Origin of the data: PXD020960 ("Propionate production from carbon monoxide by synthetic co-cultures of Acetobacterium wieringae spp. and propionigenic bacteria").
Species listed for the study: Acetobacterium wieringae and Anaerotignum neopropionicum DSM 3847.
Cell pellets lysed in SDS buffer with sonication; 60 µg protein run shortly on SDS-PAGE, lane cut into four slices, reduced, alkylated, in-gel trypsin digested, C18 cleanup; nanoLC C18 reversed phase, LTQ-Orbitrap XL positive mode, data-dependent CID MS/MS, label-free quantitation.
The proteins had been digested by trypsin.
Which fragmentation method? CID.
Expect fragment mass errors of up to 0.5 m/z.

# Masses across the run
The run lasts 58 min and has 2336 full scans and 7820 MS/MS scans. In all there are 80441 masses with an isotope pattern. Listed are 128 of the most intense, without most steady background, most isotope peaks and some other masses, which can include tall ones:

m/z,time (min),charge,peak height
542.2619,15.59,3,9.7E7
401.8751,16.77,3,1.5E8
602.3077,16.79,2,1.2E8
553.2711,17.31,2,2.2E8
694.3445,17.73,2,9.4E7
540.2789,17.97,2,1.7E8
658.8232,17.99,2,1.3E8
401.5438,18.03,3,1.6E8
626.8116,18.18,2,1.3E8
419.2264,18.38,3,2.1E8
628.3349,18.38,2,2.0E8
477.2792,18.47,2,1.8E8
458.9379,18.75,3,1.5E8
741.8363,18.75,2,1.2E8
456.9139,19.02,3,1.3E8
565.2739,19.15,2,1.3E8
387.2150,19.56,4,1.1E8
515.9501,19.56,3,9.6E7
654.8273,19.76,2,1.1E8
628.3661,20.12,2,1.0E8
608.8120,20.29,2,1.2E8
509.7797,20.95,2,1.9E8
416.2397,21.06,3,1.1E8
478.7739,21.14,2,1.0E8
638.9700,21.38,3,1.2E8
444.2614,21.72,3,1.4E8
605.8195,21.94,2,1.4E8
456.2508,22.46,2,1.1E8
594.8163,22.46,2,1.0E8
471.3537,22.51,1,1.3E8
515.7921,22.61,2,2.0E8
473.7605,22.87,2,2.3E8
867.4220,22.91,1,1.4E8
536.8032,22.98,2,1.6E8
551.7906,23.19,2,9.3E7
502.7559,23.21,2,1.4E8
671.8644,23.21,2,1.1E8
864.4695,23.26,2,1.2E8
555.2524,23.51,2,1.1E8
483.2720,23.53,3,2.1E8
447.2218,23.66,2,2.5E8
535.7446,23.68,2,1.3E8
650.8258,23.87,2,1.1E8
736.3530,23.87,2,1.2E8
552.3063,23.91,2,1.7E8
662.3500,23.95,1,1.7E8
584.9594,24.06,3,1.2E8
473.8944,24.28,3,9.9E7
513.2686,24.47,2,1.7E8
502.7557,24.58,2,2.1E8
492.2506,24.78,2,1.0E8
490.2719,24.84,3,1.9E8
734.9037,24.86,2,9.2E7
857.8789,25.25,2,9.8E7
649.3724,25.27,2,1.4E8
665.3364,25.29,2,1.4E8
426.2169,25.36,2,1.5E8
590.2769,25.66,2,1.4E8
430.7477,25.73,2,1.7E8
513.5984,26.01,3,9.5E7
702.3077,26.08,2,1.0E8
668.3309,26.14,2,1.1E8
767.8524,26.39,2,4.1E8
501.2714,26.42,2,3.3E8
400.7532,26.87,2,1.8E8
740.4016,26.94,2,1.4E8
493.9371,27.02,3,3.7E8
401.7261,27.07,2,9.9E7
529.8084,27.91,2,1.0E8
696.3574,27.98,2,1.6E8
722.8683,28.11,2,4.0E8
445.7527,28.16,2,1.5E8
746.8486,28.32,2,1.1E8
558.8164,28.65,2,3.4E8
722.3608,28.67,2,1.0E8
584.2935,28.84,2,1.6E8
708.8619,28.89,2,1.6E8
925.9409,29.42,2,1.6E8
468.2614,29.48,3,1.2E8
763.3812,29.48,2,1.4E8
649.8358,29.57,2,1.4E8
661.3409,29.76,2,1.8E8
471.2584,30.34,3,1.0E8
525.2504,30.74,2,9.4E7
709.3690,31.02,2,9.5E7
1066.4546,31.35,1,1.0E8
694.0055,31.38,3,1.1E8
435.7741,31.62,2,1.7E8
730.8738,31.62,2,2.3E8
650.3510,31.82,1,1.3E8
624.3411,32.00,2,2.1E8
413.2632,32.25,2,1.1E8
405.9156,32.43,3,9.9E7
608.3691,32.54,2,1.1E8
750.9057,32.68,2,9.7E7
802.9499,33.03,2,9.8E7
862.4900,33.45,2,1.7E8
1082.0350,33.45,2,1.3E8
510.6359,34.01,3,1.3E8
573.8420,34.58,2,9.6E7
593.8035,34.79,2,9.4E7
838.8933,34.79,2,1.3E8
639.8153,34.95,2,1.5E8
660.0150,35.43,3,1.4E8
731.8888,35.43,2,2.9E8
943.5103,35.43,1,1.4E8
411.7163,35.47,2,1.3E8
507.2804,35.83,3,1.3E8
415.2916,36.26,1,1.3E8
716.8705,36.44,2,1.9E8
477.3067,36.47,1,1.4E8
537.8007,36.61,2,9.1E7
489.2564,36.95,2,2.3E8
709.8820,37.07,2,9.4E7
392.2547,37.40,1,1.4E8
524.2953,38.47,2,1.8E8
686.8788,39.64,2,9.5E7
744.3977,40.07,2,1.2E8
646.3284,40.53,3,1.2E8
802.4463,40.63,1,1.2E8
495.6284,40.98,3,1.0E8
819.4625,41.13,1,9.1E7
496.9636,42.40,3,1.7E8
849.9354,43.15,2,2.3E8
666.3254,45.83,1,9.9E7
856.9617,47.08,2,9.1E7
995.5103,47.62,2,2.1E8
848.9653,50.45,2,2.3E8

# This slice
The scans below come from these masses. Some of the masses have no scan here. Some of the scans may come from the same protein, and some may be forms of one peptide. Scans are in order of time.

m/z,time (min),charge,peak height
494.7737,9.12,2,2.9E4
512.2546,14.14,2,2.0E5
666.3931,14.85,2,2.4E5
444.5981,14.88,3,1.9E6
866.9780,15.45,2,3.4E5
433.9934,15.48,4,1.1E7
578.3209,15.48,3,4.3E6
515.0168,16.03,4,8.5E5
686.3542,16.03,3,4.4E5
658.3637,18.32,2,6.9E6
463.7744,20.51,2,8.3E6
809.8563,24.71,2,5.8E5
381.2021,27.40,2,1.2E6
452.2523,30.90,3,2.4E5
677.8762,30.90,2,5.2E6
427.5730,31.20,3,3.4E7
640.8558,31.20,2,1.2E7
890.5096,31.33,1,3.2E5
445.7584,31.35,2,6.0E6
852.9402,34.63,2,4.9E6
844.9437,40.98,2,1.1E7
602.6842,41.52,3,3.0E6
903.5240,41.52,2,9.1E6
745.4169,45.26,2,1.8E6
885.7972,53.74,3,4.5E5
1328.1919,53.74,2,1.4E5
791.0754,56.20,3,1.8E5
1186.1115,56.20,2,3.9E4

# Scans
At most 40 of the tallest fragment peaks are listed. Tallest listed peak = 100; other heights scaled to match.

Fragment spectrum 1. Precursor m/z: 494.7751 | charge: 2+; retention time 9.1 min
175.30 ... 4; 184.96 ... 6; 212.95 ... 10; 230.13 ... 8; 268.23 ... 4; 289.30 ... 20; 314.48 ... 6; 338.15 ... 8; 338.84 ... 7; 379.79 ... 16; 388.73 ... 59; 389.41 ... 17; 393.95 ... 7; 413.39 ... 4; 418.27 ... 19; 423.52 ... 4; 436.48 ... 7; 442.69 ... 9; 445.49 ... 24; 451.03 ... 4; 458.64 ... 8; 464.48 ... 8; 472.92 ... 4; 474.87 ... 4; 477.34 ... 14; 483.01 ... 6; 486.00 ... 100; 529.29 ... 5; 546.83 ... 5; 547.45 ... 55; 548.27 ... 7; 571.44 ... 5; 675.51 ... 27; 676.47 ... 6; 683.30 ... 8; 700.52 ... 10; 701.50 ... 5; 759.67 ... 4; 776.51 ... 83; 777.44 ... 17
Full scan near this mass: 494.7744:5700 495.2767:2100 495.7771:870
Assigned peaks: {"175.30": "y1", "289.30": "y3", "314.48": "b3", "388.73": "y7(2+)", "418.27": "y4", "445.49": "y8(2+)", "486.00": "p-H2O(2+)", "529.29": "y5-H2O", "547.45": "y5", "548.27": "y5 13C", "571.44": "b5", "675.51": "y6", "676.47": "y6 13C", "700.52": "b6", "701.50": "b6 13C", "776.51": "y7", "777.44": "y7 13C"}
Ranked matches:
#1 VLTKEEGGR (confident)

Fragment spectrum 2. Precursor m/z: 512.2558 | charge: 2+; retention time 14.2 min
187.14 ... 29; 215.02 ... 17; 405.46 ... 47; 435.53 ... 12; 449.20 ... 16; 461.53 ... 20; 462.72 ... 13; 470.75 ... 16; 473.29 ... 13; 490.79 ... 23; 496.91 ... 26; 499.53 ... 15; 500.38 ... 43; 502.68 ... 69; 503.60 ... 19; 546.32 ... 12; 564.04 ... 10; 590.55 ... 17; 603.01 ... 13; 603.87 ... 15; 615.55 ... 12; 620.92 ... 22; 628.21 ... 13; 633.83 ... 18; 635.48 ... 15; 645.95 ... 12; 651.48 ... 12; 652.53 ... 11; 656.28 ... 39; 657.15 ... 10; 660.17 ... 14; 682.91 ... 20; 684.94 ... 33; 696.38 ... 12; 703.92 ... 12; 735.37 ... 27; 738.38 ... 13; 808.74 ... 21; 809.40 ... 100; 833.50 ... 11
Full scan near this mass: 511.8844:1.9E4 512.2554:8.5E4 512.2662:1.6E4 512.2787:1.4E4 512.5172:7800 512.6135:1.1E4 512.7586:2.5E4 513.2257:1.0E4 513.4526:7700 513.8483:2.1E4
Assigned peaks: none made
Ranked matches: no confident match

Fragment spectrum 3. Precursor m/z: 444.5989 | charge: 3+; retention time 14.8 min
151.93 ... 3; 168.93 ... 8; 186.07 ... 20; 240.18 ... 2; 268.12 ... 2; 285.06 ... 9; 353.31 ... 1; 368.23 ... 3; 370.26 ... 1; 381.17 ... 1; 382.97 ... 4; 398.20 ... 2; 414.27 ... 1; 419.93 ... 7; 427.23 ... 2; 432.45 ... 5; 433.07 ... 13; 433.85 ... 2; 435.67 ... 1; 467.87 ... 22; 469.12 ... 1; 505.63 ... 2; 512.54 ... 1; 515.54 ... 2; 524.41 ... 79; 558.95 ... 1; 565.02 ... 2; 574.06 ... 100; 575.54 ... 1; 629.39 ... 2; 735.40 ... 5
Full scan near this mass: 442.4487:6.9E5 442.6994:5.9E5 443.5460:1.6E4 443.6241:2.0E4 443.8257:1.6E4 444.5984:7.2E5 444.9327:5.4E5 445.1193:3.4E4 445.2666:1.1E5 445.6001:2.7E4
Assigned peaks: {"186.07": "b2", "285.06": "b3", "368.23": "y7(2+)", "382.97": "y11(3+)", "432.45": "y8(2+)", "467.87": "y9(2+)", "524.41": "y10(2+)", "574.06": "y11(2+)", "735.40": "y7"}
Ranked matches:
#1 GQVLAKPGSIKPH (confident)

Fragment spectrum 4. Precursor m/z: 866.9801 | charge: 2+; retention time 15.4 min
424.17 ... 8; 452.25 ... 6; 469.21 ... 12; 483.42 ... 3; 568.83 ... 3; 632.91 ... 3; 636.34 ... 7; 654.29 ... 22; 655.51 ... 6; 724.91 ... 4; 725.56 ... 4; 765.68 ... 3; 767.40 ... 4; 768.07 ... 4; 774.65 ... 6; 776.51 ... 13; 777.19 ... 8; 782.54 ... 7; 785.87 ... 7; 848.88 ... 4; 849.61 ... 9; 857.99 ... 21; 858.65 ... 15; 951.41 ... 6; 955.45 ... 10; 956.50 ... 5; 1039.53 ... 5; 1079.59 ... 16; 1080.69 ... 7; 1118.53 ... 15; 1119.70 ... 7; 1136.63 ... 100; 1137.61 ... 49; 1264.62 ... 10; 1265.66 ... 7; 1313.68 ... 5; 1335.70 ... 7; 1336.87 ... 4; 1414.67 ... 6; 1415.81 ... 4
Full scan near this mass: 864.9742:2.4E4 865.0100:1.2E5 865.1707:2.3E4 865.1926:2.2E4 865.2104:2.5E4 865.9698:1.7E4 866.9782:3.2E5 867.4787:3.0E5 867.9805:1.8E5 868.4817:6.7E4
Relative to scan 3, the neutral mass is about 401.17 Da heavier. Moved by the same mass, divided by the ion's charge: that scan's y7 to 1136.63 (y10 here), y7(2+) to 568.83 (y10(2+) here), y8(2+) to 632.91 (y11(2+) here), y10(2+) to 724.91 (y13(2+) here), y11(2+) to 774.65 (y14(2+) here).
Assigned peaks: {"452.25": "b5-NH3", "469.21": "b5", "568.83": "y10(2+)", "632.91": "y11(2+)", "636.34": "y5-H2O", "654.29": "y5", "724.91": "y13(2+)", "774.65": "y14(2+)", "776.51": "b15(2+)", "782.54": "y6", "857.99": "p-H2O(2+)", "951.41": "b10", "1039.53": "y9", "1079.59": "b11", "1080.69": "b11 13C", "1118.53": "y10-H2O", "1119.70": "y10-H2O 13C", "1136.63": "y10", "1137.61": "y10 13C", "1264.62": "y11", "1265.66": "y11 13C", "1313.68": "b13", "1335.70": "y12", "1336.87": "y12 13C", "1414.67": "b14", "1415.81": "b14 13C"}
Ranked matches:
#1 GQVLAKPGSIKPHTHY (confident)

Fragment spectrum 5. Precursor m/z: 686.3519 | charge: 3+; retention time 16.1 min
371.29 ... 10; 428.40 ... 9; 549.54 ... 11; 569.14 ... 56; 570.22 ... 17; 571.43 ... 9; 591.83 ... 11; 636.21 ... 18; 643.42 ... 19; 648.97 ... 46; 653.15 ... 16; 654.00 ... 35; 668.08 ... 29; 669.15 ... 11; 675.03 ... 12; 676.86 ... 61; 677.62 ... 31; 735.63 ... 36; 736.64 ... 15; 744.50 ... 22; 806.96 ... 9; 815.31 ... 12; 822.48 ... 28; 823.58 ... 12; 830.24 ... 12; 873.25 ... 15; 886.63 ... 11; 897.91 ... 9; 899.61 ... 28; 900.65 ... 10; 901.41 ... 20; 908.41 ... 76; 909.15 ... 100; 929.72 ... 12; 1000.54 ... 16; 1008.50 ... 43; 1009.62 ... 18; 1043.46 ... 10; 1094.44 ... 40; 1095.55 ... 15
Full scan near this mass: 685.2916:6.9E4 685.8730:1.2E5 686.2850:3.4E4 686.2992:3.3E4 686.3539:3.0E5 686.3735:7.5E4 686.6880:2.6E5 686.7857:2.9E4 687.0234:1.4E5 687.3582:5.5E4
Assigned peaks: {"428.40": "b4", "643.42": "y12(2+)", "676.86": "b13-H2O(2+)", "744.50": "y7", "815.31": "y15(2+)", "873.25": "y16(2+)", "899.61": "y17-H2O(2+)", "901.41": "b8", "908.41": "y17(2+)", "1043.46": "y10"}
Ranked matches:
#1 IKADQESEINGQGPDISKK (fairly confident)

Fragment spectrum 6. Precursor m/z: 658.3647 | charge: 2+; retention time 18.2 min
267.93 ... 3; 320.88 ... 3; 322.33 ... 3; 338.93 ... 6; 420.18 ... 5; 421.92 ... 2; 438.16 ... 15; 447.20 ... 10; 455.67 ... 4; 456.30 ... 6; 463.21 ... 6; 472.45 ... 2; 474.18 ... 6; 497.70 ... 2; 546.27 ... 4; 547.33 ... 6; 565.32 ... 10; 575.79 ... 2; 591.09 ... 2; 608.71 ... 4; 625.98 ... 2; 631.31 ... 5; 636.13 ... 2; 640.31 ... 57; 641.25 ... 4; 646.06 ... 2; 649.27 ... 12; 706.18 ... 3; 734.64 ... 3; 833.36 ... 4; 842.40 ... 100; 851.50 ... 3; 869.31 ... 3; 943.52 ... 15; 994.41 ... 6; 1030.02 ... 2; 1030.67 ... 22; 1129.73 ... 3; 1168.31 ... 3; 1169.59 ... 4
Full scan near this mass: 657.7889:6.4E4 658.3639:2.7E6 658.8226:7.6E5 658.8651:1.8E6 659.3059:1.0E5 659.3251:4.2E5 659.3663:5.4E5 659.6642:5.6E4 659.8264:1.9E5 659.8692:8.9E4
Assigned peaks: {"421.92": "y8(2+)", "447.20": "y4", "456.30": "b5-H2O", "472.45": "y9(2+)", "474.18": "b5", "546.27": "y5", "565.32": "y11(2+)", "649.27": "p-H2O(2+)", "842.40": "y8", "851.50": "b9-H2O", "869.31": "b9", "943.52": "y9", "1030.67": "y10", "1169.59": "b12"}
Ranked matches:
#1 VSVSTPAQVTQAK (confident)

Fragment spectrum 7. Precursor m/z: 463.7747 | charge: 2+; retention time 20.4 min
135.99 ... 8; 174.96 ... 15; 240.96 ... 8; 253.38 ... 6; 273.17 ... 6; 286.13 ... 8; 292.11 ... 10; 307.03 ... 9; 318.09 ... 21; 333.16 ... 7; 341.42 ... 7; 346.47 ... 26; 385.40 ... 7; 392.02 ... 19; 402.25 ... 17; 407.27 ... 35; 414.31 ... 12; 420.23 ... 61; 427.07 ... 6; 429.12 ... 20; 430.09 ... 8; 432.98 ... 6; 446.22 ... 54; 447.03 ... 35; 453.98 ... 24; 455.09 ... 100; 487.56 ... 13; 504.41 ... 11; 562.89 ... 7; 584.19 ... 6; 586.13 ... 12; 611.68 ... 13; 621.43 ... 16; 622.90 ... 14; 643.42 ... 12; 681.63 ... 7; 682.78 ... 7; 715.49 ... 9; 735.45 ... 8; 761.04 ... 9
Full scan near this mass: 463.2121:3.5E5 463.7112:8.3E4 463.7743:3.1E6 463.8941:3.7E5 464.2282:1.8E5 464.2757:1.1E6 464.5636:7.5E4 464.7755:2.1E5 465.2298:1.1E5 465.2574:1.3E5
Assigned peaks: none made
Ranked matches: no reliable match

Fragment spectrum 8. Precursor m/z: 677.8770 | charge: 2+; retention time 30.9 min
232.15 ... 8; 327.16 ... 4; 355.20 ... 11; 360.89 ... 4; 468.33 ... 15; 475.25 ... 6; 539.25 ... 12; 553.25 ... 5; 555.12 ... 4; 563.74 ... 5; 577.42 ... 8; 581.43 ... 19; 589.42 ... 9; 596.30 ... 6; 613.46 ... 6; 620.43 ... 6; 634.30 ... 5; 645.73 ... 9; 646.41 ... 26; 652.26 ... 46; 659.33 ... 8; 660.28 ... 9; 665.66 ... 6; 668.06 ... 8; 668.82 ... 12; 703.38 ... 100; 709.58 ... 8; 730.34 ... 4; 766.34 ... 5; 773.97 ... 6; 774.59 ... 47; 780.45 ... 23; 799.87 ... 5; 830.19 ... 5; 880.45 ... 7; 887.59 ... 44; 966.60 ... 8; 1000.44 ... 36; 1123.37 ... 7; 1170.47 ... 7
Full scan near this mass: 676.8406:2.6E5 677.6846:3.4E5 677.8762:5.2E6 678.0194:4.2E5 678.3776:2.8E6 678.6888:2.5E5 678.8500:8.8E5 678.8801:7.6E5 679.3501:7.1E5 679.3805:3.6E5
Assigned peaks: {"232.15": "y2", "327.16": "a4", "355.20": "b4", "468.33": "b5", "475.25": "y4", "581.43": "b6", "589.42": "y5", "634.30": "b7-H2O", "646.41": "y6", "652.26": "b7", "668.82": "p-H2O(2+)", "703.38": "y7", "709.58": "b8", "766.34": "b9", "774.59": "y8", "880.45": "b10", "887.59": "y9", "966.60": "a11", "1000.44": "y10", "1170.47": "y12"}
Ranked matches:
#1 AIGIILAGGNNEGR (confident)

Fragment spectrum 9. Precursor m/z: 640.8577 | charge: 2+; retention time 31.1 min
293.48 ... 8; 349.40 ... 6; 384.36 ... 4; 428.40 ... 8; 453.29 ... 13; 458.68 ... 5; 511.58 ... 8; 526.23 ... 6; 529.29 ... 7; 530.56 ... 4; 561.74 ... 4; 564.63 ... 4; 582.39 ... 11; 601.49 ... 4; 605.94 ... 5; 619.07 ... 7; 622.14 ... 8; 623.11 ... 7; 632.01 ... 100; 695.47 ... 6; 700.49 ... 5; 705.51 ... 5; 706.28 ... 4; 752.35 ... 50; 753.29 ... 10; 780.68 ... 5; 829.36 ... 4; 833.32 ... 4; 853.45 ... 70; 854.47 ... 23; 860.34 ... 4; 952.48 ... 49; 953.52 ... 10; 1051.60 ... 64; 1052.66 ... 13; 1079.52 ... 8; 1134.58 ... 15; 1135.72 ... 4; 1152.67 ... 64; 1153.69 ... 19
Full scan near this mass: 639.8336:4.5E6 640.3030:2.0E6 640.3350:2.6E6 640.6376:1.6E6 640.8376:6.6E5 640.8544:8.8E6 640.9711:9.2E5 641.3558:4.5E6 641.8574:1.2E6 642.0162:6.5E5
Assigned peaks: {"428.40": "b4", "453.29": "y3", "529.29": "b5", "582.39": "y4", "632.01": "p-H2O(2+)", "695.47": "y5", "752.35": "y6", "753.29": "y6 13C", "853.45": "y7", "854.47": "y7 13C", "952.48": "y8", "953.52": "y8 13C", "1051.60": "y9", "1052.66": "y9 13C", "1134.58": "y10-H2O", "1152.67": "y10", "1153.69": "y10 13C"}
Ranked matches:
#1 KTVVTGIEMFR (confident)

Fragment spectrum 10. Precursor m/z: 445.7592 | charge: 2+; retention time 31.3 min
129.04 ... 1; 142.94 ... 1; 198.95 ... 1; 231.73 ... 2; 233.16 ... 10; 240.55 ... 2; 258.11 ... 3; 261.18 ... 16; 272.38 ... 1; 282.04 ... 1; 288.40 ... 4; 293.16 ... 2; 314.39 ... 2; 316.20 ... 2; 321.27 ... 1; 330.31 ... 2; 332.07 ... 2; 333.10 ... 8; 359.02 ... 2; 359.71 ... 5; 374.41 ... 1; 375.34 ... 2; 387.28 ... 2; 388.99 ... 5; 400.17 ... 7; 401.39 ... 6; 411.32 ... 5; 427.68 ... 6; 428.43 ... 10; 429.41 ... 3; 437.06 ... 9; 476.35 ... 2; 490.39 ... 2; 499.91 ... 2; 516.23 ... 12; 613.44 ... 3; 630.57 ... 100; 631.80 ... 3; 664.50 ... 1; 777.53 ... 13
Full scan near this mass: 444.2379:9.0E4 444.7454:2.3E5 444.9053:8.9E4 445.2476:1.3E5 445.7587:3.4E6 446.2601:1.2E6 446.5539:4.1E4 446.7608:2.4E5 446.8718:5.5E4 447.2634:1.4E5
Assigned peaks: {"233.16": "a2", "261.18": "b2", "288.40": "y2", "375.34": "b3", "437.06": "p-H2O(2+)", "516.23": "y4", "613.44": "y5-NH3", "630.57": "y5", "777.53": "y6"}
Ranked matches:
#1 IFNDIIR (confident)

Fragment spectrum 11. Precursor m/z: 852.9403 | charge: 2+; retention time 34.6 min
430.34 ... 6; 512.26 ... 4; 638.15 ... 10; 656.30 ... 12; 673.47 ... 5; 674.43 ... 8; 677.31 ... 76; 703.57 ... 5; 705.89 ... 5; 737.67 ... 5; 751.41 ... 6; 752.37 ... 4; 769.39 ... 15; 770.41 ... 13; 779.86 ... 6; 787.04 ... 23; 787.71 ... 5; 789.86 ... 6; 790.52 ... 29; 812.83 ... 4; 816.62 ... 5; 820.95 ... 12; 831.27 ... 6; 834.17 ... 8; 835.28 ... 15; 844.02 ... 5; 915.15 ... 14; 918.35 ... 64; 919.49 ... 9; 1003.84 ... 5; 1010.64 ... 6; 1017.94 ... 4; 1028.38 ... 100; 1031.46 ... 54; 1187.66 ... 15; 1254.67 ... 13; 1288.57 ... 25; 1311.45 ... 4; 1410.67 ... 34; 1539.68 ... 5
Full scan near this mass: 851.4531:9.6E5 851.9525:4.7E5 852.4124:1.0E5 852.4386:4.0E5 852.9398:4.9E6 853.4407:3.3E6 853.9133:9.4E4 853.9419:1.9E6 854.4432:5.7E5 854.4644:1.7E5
Assigned peaks: {"656.30": "b7-H2O", "674.43": "b7", "677.31": "y6", "705.89": "b14(2+)", "769.39": "b8-H2O", "787.04": "b8", "790.52": "y7", "844.02": "p-H2O(2+)", "915.15": "b9", "918.35": "y8", "919.49": "y8 13C", "1010.64": "b10-H2O", "1028.38": "b10", "1031.46": "y9", "1187.66": "y11", "1254.67": "b12", "1288.57": "y12", "1311.45": "b13", "1410.67": "b14", "1539.68": "b15"}
Ranked matches:
#1 TTDVTGVIKLPEGVEM[Oxidation] (confident)

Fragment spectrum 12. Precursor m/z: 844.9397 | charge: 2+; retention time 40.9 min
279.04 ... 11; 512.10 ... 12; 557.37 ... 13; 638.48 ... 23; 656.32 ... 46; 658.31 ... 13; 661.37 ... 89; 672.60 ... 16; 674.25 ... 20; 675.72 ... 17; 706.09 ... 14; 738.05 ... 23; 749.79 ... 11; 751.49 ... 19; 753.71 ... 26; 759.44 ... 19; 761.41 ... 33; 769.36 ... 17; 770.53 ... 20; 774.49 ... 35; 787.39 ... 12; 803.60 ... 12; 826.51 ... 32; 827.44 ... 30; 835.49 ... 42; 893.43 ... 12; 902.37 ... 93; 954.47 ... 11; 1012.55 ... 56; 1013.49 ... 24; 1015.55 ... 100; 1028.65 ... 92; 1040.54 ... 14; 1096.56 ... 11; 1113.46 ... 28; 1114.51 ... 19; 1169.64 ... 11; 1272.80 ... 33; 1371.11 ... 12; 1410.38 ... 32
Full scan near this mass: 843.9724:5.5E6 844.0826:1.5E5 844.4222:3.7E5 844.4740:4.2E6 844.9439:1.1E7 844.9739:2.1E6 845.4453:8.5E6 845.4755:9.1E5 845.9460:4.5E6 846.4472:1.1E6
Compared with scan 11, this peptide measures about 16.00 Da lighter. Shared peaks include scan 11's b7, b8, b10 and b14(2+). Moved by the same mass: scan 11's y6 to 661.37, y7 to 774.49, y8 to 902.37, y9 to 1015.55, y12 to 1272.80.
Assigned peaks: {"279.04": "y2", "557.37": "b6-H2O", "656.32": "b7-H2O or b13(2+)", "661.37": "y6", "674.25": "b7", "706.09": "b14(2+)", "759.44": "a8", "769.36": "b8-H2O", "770.53": "b15(2+)", "774.49": "y7", "787.39": "b8", "835.49": "p-H2O(2+)", "902.37": "y8", "1015.55": "y9", "1028.65": "b10", "1096.56": "y10-H2O", "1272.80": "y12"}
Ranked matches:
#1 TTDVTGVIKLPEGVEM (confident)

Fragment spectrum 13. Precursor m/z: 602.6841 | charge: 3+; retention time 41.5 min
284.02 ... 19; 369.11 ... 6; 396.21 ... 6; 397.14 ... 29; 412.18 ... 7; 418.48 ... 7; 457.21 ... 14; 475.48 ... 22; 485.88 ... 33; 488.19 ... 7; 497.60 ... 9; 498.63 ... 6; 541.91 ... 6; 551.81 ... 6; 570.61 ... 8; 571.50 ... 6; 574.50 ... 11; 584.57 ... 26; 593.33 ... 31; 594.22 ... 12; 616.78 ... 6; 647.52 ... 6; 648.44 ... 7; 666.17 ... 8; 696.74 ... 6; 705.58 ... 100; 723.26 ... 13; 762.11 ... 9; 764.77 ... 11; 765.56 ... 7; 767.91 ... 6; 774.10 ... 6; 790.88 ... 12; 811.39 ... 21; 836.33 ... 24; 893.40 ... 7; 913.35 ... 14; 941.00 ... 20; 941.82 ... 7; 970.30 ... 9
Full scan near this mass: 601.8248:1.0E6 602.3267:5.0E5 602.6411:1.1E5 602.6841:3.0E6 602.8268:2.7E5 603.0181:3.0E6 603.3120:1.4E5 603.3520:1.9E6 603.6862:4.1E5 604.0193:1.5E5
Assigned peaks: {"284.02": "b3", "369.11": "a4", "397.14": "b4", "457.21": "y9(2+) or y5-H2O", "485.88": "y10(2+)", "570.61": "y12(2+)", "616.78": "b13(2+)", "666.17": "b7 or b14(2+)", "705.58": "y15(2+)", "723.26": "b8", "762.11": "y16(2+)", "764.77": "b17-H2O(2+)", "811.39": "y17(2+)", "836.33": "b9", "893.40": "b10", "913.35": "y9", "970.30": "y10"}
Ranked matches:
#1 IAVIPGDGIGPEIVGASIK (confident)

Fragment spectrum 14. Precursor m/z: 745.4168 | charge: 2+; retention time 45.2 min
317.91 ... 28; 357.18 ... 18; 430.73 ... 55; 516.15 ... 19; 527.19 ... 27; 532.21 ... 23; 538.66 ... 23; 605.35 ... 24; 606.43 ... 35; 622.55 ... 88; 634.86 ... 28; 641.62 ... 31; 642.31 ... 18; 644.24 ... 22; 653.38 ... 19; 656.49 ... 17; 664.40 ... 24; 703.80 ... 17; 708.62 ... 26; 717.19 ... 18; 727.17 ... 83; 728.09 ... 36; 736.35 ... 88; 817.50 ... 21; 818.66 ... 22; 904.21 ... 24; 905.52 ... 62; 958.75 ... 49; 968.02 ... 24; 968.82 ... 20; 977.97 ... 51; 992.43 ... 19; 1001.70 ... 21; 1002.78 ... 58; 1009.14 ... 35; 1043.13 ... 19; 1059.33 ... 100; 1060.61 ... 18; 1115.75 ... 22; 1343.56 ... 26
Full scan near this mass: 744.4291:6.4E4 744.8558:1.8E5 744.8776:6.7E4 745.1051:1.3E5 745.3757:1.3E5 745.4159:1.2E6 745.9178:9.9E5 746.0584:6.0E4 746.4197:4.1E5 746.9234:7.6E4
Assigned peaks: {"317.91": "b3", "532.21": "b5", "717.19": "y13(2+)", "736.35": "p-H2O(2+)", "958.75": "y9", "1059.33": "y10", "1060.61": "b10", "1343.56": "b13"}
Ranked matches:
#1 GFLLTGNDLELGIK (confident)

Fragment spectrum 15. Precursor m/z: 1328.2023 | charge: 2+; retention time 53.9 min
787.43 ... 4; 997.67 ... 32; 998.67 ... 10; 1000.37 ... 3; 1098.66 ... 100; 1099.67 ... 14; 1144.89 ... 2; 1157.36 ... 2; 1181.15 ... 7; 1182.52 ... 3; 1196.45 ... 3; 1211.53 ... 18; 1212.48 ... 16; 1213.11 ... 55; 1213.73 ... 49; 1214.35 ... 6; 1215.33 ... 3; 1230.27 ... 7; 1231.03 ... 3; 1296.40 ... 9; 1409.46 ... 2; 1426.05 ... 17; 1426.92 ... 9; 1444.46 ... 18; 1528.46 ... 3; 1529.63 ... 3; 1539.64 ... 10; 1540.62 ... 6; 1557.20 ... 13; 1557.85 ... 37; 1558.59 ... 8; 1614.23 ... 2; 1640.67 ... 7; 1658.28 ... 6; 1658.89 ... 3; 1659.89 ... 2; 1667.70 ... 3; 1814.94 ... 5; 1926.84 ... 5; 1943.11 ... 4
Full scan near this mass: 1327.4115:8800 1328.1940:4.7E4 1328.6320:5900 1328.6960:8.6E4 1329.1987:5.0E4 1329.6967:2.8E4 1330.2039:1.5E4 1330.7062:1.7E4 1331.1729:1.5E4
Assigned peaks: {"787.43": "y7", "997.67": "y9", "998.67": "y9 13C", "1098.66": "y10", "1099.67": "y10 13C", "1211.53": "y11", "1213.11": "y22(2+)", "1426.05": "y13", "1426.92": "y13 13C", "1444.46": "b13", "1539.64": "b14-H2O", "1557.85": "b14", "1640.67": "b15-H2O", "1658.89": "b15", "1659.89": "b15 13C", "1814.94": "y16", "1943.11": "y17"}
Ranked matches:
#1 VMPGDNVQM[Oxidation]EITLITPIAIEEGLR (fairly confident)

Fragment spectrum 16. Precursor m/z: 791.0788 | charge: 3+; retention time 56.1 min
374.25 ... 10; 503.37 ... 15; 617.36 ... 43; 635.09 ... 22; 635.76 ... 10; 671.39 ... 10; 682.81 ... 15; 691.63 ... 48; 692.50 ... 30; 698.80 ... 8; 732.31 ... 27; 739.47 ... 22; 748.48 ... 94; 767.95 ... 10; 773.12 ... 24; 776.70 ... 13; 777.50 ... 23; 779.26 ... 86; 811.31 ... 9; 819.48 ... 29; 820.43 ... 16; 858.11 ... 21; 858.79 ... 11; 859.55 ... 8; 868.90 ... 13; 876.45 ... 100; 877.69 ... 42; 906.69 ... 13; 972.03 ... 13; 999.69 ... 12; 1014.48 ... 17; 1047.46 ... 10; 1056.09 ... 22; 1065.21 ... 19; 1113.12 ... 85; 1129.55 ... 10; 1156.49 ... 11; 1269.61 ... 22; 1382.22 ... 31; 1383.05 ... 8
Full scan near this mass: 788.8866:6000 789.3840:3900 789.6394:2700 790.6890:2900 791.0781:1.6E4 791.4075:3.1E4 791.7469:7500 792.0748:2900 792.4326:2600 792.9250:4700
Assigned peaks: {"374.25": "y3", "503.37": "y4", "617.36": "y6", "635.76": "b11(2+)", "671.39": "b6", "682.81": "b12-H2O(2+)", "691.63": "b12(2+)", "732.31": "y7", "739.47": "b13-H2O(2+)", "748.48": "b13(2+)", "767.95": "b14-H2O(2+)", "819.48": "y8", "868.90": "b16-H2O(2+)", "876.45": "y9", "906.69": "b17(2+)", "999.69": "b19(2+)", "1014.48": "y19(2+)", "1047.46": "b20-H2O(2+)", "1065.21": "y20(2+)", "1113.12": "b21(2+)", "1129.55": "y21(2+)", "1156.49": "b10", "1269.61": "b11"}
Ranked matches:
#1 IETPVMENLELLLGSDGGENLK (confident)

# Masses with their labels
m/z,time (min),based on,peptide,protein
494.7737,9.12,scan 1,VLTKEEGGR,Elongation factor Tu (A0A1F2PCN9)
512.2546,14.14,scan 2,not assigned,-
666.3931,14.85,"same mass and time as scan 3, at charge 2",GQVLAKPGSIKPH,Elongation factor Tu (A0A1F2PCN9)
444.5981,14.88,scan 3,GQVLAKPGSIKPH,Elongation factor Tu (A0A1F2PCN9)
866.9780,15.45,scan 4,GQVLAKPGSIKPHTHY,Elongation factor Tu (A0A1F2PCN9)
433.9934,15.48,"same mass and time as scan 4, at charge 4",GQVLAKPGSIKPHTHY,Elongation factor Tu (A0A1F2PCN9)
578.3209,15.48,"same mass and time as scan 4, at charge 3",GQVLAKPGSIKPHTHY,Elongation factor Tu (A0A1F2PCN9)
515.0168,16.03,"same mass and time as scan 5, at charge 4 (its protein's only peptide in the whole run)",IKADQESEINGQGPDISKK,lacC (rests on one peptide)
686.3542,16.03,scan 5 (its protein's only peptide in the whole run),IKADQESEINGQGPDISKK,lacC (rests on one peptide)
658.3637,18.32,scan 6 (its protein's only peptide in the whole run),VSVSTPAQVTQAK,2-oxoglutarate oxidoreductase subunit KorB (A0A136WE36) (rests on one peptide)
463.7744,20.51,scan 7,not assigned,-
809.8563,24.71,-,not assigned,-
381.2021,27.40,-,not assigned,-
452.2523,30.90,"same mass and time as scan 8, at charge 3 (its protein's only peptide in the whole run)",AIGIILAGGNNEGR,Glucose-1-phosphate adenylyltransferase (A0A136WBJ5) (rests on one peptide)
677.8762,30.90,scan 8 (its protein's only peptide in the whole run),AIGIILAGGNNEGR,Glucose-1-phosphate adenylyltransferase (A0A136WBJ5) (rests on one peptide)
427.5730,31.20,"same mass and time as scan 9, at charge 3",KTVVTGIEMFR,Elongation factor Tu (A0A1F2PCN9)
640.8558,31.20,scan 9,KTVVTGIEMFR,Elongation factor Tu (A0A1F2PCN9)
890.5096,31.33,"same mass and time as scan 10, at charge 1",IFNDIIR,dnaN
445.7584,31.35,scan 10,IFNDIIR,dnaN
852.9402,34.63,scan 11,TTDVTGVIKLPEGVEM[Oxidation],Elongation factor Tu (A0A1F2PCN9)
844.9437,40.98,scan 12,TTDVTGVIKLPEGVEM,Elongation factor Tu (A0A1F2PCN9)
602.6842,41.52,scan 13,IAVIPGDGIGPEIVGASIK,leuB
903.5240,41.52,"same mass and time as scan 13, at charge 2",IAVIPGDGIGPEIVGASIK,leuB
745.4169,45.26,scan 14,GFLLTGNDLELGIK,dnaN
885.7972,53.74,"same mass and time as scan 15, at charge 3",VMPGDNVQM[Oxidation]EITLITPIAIEEGLR,Elongation factor Tu (A0A1F2PCN9)
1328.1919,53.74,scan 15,VMPGDNVQM[Oxidation]EITLITPIAIEEGLR,Elongation factor Tu (A0A1F2PCN9)
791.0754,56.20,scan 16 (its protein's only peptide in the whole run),IETPVMENLELLLGSDGGENLK,hisS (rests on one peptide)
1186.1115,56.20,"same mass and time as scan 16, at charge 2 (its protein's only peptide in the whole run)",IETPVMENLELLLGSDGGENLK,hisS (rests on one peptide)

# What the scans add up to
- Scans 1, 3, 4, 9, 11, 12 and 15: 6 peptides of Elongation factor Tu (tufA_2, A0A1F2PCN9, Acetobacterium wieringae). These scans cover residues 255-265, 292-307, 313-321 and 337-376 of its 397 residues.
- Scans 10 and 14: 2 peptides of Beta sliding clamp (dnaN, A0A136WID9, Anaerotignum neopropionicum). These scans cover residues 41-54 and 74-80 of its 367 residues.